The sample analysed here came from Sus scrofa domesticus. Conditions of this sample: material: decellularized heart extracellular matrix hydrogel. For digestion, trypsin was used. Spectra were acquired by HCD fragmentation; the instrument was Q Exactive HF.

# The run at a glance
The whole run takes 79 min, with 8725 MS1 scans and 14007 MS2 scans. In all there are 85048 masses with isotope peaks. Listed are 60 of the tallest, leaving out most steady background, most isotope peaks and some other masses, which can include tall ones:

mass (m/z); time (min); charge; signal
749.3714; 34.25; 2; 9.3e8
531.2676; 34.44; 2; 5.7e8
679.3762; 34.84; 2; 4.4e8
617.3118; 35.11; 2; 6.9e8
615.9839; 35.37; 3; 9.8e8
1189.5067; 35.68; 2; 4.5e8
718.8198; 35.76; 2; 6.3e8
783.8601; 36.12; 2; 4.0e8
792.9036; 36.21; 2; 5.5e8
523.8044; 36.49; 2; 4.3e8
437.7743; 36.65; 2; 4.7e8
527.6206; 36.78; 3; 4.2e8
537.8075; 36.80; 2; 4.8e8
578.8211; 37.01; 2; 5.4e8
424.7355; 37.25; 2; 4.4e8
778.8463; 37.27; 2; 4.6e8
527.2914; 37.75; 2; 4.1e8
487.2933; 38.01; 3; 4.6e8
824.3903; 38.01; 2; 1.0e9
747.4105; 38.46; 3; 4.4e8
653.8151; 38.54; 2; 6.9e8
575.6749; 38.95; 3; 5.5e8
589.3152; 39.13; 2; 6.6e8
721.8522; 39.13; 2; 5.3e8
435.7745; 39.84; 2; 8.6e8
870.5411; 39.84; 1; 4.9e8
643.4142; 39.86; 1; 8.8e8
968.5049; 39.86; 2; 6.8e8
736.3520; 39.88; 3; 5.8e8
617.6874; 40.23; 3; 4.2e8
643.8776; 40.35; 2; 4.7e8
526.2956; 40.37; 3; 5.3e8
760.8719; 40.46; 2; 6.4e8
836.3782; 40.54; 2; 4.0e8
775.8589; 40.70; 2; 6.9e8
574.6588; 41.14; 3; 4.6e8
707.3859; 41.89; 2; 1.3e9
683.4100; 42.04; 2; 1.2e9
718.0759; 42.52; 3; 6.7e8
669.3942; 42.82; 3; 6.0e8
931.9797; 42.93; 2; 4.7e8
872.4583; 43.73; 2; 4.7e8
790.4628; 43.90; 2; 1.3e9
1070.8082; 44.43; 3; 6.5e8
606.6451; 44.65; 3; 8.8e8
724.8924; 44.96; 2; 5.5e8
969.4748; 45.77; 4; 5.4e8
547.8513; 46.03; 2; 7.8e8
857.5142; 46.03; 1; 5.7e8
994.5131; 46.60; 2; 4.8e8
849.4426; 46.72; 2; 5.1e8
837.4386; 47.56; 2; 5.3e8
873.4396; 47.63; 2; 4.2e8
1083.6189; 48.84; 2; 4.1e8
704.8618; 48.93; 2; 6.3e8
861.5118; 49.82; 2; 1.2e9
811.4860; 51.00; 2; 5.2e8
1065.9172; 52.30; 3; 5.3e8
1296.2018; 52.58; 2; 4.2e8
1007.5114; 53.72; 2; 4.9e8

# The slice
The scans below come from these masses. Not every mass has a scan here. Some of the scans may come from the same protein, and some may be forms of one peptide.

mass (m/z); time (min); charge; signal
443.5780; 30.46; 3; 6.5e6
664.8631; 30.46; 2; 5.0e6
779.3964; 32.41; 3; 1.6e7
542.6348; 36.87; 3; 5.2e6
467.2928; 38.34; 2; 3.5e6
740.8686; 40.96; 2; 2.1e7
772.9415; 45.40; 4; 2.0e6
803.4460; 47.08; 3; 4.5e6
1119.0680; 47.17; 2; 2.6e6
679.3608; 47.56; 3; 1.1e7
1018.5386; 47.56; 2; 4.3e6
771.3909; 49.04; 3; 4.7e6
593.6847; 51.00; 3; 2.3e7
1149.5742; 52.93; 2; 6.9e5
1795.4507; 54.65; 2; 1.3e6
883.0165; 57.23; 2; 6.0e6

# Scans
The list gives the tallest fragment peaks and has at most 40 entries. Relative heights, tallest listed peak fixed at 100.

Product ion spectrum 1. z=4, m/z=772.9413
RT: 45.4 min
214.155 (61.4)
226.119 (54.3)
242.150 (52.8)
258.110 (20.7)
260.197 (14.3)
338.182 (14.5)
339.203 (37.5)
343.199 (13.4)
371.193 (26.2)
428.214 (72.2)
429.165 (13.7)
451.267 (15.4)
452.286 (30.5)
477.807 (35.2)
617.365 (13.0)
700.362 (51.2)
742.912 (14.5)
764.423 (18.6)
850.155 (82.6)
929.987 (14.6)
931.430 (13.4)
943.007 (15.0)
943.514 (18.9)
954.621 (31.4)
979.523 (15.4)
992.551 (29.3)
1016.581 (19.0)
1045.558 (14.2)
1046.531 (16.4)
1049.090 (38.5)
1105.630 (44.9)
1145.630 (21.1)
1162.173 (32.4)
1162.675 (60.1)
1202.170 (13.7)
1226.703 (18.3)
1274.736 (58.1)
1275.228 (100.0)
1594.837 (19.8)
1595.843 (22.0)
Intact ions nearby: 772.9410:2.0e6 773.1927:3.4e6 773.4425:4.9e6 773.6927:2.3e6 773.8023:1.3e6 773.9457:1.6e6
Fragment annotation:
260.20 → y2 +LK
477.81 → y9^2
742.91 → y14^2
943.01 → y18^2
992.55 → y19^2 +V
1049.09 → y20^2 +I
1105.63 → y21^2 +L
1162.17 → y22^2 +L
1274.74 → y24^2 +PQ
850.16 → y24^3
242.15 → b2 +[+57.0215]-IA
371.19 → b3 +E
428.21 → b4 +G
214.16 → a2
343.20 → a3
226.12 → PQ internal
258.11 → AEG internal
339.20 → IPQ internal
452.29 → IPQL internal
943.51 → y18^2 iso1
1162.68 → y22^2 iso1
1275.23 → y24^2 iso1
Peptide candidates:
1. [+57.0215]-IAEGIPQLLIVLTADRSGDDVRGPSVVLK | doubtful

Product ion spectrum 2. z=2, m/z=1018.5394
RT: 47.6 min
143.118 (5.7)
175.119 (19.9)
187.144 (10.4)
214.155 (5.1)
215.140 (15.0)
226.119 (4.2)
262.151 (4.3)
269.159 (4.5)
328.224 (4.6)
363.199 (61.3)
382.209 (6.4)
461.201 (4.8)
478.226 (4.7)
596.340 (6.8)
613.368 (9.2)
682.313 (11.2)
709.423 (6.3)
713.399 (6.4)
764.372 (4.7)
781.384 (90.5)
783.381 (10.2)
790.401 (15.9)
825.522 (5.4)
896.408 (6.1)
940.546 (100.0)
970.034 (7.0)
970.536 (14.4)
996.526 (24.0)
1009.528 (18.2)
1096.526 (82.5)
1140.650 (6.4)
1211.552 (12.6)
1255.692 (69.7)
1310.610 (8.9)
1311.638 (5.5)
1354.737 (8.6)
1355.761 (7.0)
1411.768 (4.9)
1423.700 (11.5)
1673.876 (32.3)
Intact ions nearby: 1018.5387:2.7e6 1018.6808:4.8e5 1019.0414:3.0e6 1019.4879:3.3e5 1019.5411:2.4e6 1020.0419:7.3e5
Fragment annotation:
175.12 → y1 +R
262.15 → y2 +S
363.20 → y3 +T
478.23 → y4 +D
682.31 → y6 +GF
781.38 → y7 +V
896.41 → y8 +D
1096.53 → y10 +SL
1211.55 → y11 +D
1310.61 → y12 +V
1423.70 → y13 +L
790.40 → y14^2 +R
215.14 → b2 +TL
328.22 → b3 +I
613.37 → b5 +ER
825.52 → b7 +LV
940.55 → b8 +D
1140.65 → b10 +SL
1255.69 → b11 +D
1354.74 → b12 +V
1411.77 → b13 +G
1673.88 → b15 +FD
461.20 → y4-NH3
764.37 → y7-NH3
596.34 → b5-NH3
709.42 → b6-NH3
187.14 → a2
1009.53 → parent-H2O^2
Peptide candidates:
1. TLIERLVDSLDVGFDTSR | confident

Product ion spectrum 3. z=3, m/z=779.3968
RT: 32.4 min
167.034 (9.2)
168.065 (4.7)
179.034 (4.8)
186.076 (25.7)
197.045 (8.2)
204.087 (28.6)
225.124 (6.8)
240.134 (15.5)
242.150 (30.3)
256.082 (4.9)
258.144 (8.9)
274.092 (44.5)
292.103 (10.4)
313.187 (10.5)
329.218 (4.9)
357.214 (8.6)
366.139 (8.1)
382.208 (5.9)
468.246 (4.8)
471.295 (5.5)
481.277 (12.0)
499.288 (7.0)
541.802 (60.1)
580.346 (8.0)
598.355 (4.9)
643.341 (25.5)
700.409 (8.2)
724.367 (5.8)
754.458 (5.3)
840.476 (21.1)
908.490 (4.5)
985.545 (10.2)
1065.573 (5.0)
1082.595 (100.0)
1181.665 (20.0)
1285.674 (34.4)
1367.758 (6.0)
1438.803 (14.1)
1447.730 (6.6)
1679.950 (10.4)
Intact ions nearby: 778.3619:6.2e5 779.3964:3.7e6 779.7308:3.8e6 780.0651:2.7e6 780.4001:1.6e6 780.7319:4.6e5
Fragment annotation: none made
Peptide candidates: none found

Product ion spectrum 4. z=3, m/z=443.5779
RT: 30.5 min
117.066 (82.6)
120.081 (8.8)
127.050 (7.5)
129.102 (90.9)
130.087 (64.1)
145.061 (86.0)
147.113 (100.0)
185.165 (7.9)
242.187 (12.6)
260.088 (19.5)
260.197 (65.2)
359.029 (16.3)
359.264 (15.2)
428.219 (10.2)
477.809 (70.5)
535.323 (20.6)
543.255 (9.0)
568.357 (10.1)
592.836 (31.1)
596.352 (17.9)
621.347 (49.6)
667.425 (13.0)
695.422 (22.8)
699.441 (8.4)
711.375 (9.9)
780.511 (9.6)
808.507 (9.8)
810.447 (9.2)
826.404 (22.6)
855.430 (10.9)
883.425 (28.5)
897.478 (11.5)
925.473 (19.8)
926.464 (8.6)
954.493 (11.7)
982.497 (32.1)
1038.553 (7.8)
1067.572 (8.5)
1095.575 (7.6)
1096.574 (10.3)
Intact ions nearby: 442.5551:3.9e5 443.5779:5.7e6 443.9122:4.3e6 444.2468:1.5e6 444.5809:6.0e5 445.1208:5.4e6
Fragment annotation:
147.11 → y1 +K
260.20 → y2 +L
359.26 → y3 +V
699.44 → y7
477.81 → y9^2 +VR
535.32 → y10^2 +D
592.84 → y11^2 +D
621.35 → y12^2 +G
145.06 → b2 +SG
260.09 → b3 +D
129.10 → y1-H2O
130.09 → y1-NH3
242.19 → y2-H2O
127.05 → b2-H2O
117.07 → a2
Peptide candidates:
1. SGDDVRGPSVVLK | confident

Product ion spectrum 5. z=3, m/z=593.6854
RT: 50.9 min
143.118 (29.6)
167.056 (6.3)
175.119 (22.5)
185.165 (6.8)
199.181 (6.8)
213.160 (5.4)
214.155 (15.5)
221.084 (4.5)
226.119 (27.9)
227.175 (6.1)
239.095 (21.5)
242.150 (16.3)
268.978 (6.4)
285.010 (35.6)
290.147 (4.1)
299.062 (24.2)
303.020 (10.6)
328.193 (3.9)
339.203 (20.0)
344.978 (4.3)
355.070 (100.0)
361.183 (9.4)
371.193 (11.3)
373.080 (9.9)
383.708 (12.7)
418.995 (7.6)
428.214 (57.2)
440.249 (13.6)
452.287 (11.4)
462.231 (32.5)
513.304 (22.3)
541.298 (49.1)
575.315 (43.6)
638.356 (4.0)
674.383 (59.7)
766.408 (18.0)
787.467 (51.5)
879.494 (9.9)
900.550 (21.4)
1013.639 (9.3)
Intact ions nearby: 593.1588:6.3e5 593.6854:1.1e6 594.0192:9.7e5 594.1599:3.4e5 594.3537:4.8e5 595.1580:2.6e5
Fragment annotation:
175.12 → y1 +R
290.15 → y2 +D
361.18 → y3 +A
462.23 → y4 +T
575.32 → y5 +L
674.38 → y6 +V
787.47 → y7 +I
900.55 → y8 +L
1013.64 → y9 +L
242.15 → b2 +[+57.0215]-IA
371.19 → b3 +E
428.21 → b4 +G
541.30 → b5 +I
638.36 → b6 +P
766.41 → b7 +Q
879.49 → b8 +L
143.12 → a1
214.16 → a2
513.30 → a5
185.17 → IV-CO internal
199.18 → LL-CO internal
213.16 → IV internal
226.12 → PQ internal
227.18 → LL internal
339.20 → IPQ internal
452.29 → IPQL internal
Peptide candidates:
1. [+57.0215]-IAEGIPQLLIVLTADR | leaning

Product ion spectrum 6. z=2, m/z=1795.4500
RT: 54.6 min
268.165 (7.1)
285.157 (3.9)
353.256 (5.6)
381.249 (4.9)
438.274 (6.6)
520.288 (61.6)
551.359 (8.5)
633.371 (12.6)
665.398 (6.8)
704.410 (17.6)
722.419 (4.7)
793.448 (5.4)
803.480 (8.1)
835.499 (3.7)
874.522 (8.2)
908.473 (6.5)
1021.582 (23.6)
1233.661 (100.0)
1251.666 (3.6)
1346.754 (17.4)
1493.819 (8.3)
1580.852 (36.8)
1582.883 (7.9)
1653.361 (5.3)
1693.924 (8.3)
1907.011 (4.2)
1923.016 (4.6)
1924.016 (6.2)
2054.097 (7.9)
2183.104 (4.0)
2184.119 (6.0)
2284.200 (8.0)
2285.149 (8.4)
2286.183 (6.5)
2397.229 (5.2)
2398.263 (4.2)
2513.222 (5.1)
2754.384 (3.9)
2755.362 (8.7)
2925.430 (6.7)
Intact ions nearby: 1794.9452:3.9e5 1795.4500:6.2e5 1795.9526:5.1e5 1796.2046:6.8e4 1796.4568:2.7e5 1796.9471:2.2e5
Fragment annotation:
520.29 → y4
633.37 → y5 +I
704.41 → y6 +A
803.48 → y7 +V
874.52 → y8 +A
1021.58 → y9 +F
1233.66 → y11 +PD
1346.75 → y12 +I
1493.82 → y13 +F
1580.85 → y14 +S
1693.92 → y15 +I
1923.02 → y17 +QT
2054.10 → y18 +M
2183.10 → y19 +E
2284.20 → y20 +T
2397.23 → y21 +I
2754.38 → y25
285.16 → b4
665.40 → b8
722.42 → b9 +G
835.50 → b10 +I
268.17 → AVP internal
381.25 → AVPI internal
438.27 → PIGIG internal
551.36 → PIGIGI internal
1924.02 → y17 iso1
2184.12 → y19 iso1
Peptide candidates:
1. GGAVPIGIGIGNADITEMQTISFIPDFAVAIPTFR with an M+1 precursor | tentative
2. GGAVPIGIGIGN[+0.9840]ADITEMQTISFIPDFAVAIPTFR | doubtful
3. GGAVPIGIGIGNADITEMQ[+0.9840]TISFIPDFAVAIPTFR | doubtful

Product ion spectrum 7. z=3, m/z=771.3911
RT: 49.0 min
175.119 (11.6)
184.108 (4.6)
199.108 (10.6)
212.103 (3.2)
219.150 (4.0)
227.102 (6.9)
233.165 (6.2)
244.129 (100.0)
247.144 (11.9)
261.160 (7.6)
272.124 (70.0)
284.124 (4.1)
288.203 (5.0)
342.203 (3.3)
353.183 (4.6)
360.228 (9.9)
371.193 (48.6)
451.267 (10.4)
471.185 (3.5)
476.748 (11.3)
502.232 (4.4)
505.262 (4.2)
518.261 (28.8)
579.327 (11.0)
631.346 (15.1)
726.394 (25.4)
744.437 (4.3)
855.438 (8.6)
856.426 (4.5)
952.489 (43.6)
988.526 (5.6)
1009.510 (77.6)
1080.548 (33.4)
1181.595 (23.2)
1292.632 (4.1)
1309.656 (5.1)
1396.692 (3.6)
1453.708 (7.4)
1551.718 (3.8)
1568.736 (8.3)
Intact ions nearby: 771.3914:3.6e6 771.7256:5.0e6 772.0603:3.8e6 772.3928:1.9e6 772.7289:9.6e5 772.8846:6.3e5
Fragment annotation:
175.12 → y1 +R
288.20 → y2 +I
451.27 → y3 +Y
579.33 → y4 +Q
726.39 → y5 +F
855.44 → y6 +E
952.49 → y7 +P
476.75 → y7^2
1009.51 → y8 +G
505.26 → y8^2
1080.55 → y9 +A
1181.60 → y10 +T
1309.66 → y11 +Q
1396.69 → y12 +S
1453.71 → y13 +G
1568.74 → y14 +D
272.12 → b2 +[+57.0215]-DV
371.19 → b3 +V
518.26 → b4 +F
631.35 → b5 +L
1292.63 → y11-NH3
1551.72 → y14-NH3
353.18 → b3-H2O
244.13 → a2
199.11 → PE-CO internal
219.15 → VF-CO internal
227.10 → PE internal
233.17 → FL-CO internal
247.14 → VF internal
261.16 → FL internal
284.12 → GPE internal
342.20 → LID internal
360.23 → VFL internal
502.23 → PEFQ internal
Peptide candidates:
1. [+57.0215]-DVVFLIDGSQTAGPEFQYIR | leaning

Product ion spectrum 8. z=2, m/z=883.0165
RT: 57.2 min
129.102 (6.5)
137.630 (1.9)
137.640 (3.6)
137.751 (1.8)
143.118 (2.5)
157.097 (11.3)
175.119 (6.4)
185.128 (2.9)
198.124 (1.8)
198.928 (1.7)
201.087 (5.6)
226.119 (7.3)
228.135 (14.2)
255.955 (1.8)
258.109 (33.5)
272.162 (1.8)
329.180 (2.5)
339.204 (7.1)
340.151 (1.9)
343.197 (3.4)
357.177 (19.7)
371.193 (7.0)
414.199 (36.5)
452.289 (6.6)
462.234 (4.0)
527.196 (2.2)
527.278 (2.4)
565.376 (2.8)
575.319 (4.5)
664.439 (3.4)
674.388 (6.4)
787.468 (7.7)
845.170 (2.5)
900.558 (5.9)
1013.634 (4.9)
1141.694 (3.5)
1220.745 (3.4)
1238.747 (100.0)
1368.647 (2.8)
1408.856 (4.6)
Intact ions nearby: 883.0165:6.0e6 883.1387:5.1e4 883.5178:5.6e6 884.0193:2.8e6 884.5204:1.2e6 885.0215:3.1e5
Fragment annotation:
175.12 → y1 +R
462.23 → y4 +TAD
575.32 → y5 +L
674.39 → y6 +V
787.47 → y7 +I
900.56 → y8 +L
1013.63 → y9 +L
1141.69 → y10 +Q
1238.75 → y11 +P
1408.86 → y13 +GI
157.10 → b1 +[+43.0058]-I
228.14 → b2 +A
357.18 → b3 +E
414.20 → b4 +G
527.28 → b5 +I
1220.75 → y11-H2O
129.10 → a1
329.18 → a3
198.12 → PQ-CO internal
201.09 → AE internal
226.12 → PQ internal
258.11 → AEG internal
339.20 → IPQ internal
371.19 → AEGI internal
452.29 → IPQL internal
565.38 → PQLLI internal
664.44 → PQLLIV internal
Peptide candidates:
1. [+43.0058]-IAEGIPQLLIVLTADR | fairly confident

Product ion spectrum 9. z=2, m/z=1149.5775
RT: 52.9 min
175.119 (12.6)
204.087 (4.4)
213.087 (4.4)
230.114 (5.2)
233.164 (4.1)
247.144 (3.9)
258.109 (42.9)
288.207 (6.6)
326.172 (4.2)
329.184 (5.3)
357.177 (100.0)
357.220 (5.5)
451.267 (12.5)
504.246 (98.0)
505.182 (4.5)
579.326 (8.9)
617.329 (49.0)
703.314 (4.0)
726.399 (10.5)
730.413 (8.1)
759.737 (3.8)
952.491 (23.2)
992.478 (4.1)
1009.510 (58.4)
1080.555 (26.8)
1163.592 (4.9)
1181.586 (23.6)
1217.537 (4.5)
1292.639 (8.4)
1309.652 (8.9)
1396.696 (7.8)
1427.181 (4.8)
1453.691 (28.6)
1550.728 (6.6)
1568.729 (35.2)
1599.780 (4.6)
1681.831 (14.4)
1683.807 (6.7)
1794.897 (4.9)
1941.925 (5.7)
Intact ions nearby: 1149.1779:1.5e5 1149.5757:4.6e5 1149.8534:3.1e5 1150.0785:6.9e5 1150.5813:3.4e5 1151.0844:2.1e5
Fragment annotation:
175.12 → y1 +R
288.21 → y2 +I
451.27 → y3 +Y
579.33 → y4 +Q
726.40 → y5 +F
952.49 → y7 +PE
1009.51 → y8 +G
1080.56 → y9 +A
1181.59 → y10 +T
1309.65 → y11 +Q
1396.70 → y12 +S
1453.69 → y13 +G
1568.73 → y14 +D
1681.83 → y15 +I
1794.90 → y16 +L
258.11 → b2 +[+43.0058]-DV
357.18 → b3 +V
504.25 → b4 +F
617.33 → b5 +L
730.41 → b6 +I
992.48 → y8-NH3
1163.59 → y10-H2O
1292.64 → y11-NH3
1550.73 → y14-H2O
230.11 → a2
329.18 → a3
247.14 → VF internal
Peptide candidates:
1. [+43.0058]-DVVFLIDGSQTAGPEFQYIR | fairly confident

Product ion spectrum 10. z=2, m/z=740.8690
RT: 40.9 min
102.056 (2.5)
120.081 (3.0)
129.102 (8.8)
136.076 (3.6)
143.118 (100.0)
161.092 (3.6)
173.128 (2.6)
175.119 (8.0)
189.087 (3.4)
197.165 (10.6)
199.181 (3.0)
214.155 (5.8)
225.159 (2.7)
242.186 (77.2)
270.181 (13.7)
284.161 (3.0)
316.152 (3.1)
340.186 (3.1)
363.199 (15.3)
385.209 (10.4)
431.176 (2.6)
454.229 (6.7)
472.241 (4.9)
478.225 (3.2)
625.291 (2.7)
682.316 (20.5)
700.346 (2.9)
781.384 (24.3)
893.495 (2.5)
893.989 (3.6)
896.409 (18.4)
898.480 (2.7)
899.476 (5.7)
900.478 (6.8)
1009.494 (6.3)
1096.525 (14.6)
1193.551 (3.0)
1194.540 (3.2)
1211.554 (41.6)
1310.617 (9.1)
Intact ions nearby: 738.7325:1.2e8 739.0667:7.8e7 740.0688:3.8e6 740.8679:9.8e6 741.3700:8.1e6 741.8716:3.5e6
Compared with scan 2, this peptide measures about 555.34 Da lighter. The peaks in common include scan 2's y3, y4, y6, y7, y8, y10, y11 and y12. Moved by the same mass: that scan's b7 to 270.18 (b2 here), b8 to 385.21 (b3 here), b11 to 700.35 (b6 here).
Fragment annotation:
175.12 → y1 +R
363.20 → y3 +TS
478.23 → y4 +D
625.29 → y5 +F
682.32 → y6 +G
781.38 → y7 +V
896.41 → y8 +D
1009.49 → y9 +L
1096.53 → y10 +S
1211.55 → y11 +D
1310.62 → y12 +V
270.18 → b2 +[+57.0215]-LV
385.21 → b3 +D
472.24 → b4 +S
700.35 → b6 +LD
1193.55 → y11-H2O
454.23 → b4-H2O
143.12 → a1
242.19 → a2
161.09 → TS-CO internal
189.09 → TS internal
316.15 → DSL internal
431.18 → DSLD internal
120.08 → immonium F
Peptide candidates:
1. [+57.0215]-LVDSLDVGFDTSR | leaning

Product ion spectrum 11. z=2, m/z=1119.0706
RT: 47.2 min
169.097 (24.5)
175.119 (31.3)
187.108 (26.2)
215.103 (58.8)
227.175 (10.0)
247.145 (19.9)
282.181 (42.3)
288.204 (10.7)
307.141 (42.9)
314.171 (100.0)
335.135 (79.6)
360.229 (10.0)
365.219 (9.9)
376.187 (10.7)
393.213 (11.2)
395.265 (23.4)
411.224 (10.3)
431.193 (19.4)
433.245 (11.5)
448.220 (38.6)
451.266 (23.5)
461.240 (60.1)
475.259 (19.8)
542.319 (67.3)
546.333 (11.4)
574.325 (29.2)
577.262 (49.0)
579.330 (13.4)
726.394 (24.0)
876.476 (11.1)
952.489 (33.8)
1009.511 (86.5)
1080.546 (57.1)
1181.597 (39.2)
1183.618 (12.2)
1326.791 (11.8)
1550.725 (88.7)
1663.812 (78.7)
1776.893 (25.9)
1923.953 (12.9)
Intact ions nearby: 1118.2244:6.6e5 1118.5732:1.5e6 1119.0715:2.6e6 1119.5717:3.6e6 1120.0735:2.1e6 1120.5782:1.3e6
Relative to scan 9, this peptide measures about 61.01 Da lighter. Recurring here: that scan's y2, y3, y4, y5, y7, y8, y9 and y10.
Fragment annotation:
175.12 → y1 +R
288.20 → y2 +I
451.27 → y3 +Y
579.33 → y4 +Q
726.39 → y5 +F
952.49 → y7 +PE
1009.51 → y8 +G
1080.55 → y9 +A
1181.60 → y10 +T
1550.73 → y14
1663.81 → y15 +I
1776.89 → y16 +L
1923.95 → y17 +F
215.10 → b2 +DV
314.17 → b3 +V
461.24 → b4 +F
574.33 → b5 +L
187.11 → a2
433.25 → a4
546.33 → a5
227.18 → LI internal
247.15 → VF internal
360.23 → VFL internal
431.19 → GPEF internal
Peptide candidates:
1. DVVFLID[-18.0106]GSQTAGPEFQYIR | leaning
2. DVVFLIDGS[-18.0106]QTAGPEFQYIR | doubtful

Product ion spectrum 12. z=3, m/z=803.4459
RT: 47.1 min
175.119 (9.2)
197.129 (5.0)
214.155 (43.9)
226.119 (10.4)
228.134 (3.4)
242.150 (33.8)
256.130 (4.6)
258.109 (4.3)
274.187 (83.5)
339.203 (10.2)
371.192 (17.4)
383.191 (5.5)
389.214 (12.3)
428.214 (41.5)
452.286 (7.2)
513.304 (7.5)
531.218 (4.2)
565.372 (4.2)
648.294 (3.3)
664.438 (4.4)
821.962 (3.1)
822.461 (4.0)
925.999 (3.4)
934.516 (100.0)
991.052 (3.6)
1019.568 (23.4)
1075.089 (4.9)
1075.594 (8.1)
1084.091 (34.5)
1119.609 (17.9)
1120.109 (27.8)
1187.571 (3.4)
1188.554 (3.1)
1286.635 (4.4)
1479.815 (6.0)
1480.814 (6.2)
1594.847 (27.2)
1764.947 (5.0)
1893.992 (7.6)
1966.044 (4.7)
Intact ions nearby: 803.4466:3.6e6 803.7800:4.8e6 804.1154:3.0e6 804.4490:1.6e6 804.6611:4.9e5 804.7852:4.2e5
Fragment annotation:
175.12 → y1 +R
274.19 → y2 +V
389.21 → y3 +D
648.29 → y6 +SGD
821.96 → y15^2
934.52 → y17^2 +PQ
991.05 → y18^2 +I
1019.57 → y19^2 +G
1084.09 → y20^2 +E
1119.61 → y21^2 +A
242.15 → b2 +[+57.0215]-IA
371.19 → b3 +E
428.21 → b4 +G
1187.57 → y11-NH3
1286.64 → y12-NH3
926.00 → y17-NH3^2
1075.09 → y20-H2O^2
214.16 → a2
226.12 → PQ internal
258.11 → AEG internal
339.20 → IPQ internal
452.29 → IPQL internal
565.37 → PQLLI internal
664.44 → PQLLIV internal
822.46 → y15^2 iso1
1075.59 → y20-H2O^2 iso1
1120.11 → y21^2 iso1
Peptide candidates:
1. [+57.0215]-IAEGIPQLLIVLTADRSGDDVR | tentative

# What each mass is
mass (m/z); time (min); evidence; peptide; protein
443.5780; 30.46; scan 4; SGDDVRGPSVVLK; COL6A3
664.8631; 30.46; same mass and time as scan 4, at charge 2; SGDDVRGPSVVLK; COL6A3
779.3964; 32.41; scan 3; not assigned; -
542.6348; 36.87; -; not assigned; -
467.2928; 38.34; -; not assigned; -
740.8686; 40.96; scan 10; [+57.0215]-LVDSLDVGFDTSR (uncertain); COL6A3, if the peptide is right
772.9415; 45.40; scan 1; [+57.0215]-IAEGIPQLLIVLTADRSGDDVRGPSVVLK (only a guess); COL6A3, if the peptide is right
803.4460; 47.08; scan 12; [+57.0215]-IAEGIPQLLIVLTADRSGDDVR (only a guess); COL6A3, if the peptide is right
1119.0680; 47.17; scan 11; DVVFLID[-18.0106]GSQTAGPEFQYIR (site uncertain); COL6A3
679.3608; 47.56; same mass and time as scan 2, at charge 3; TLIERLVDSLDVGFDTSR; COL6A3
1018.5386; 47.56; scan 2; TLIERLVDSLDVGFDTSR; COL6A3
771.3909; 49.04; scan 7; [+57.0215]-DVVFLIDGSQTAGPEFQYIR (uncertain); COL6A3, if the peptide is right
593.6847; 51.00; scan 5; [+57.0215]-IAEGIPQLLIVLTADR (uncertain); COL6A3, if the peptide is right
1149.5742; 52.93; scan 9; [+43.0058]-DVVFLIDGSQTAGPEFQYIR; COL6A3
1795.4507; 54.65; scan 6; GGAVPIGIGIGNADITEMQTISFIPDFAVAIPTFR with an M+1 precursor (uncertain); COL6A3
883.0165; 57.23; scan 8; [+43.0058]-IAEGIPQLLIVLTADR; COL6A3

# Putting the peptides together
- Scans 2, 4, 6, 8, 9 and 11: 5 peptides of Collagen alpha-3(VI) chain (COL6A3, A0A8D0XST9). These scans cover residues 1127-1155, 1157-1191 and 1232-1269 of its 3191 residues. Scans 1, 5, 7, 10 and 12 may belong here too.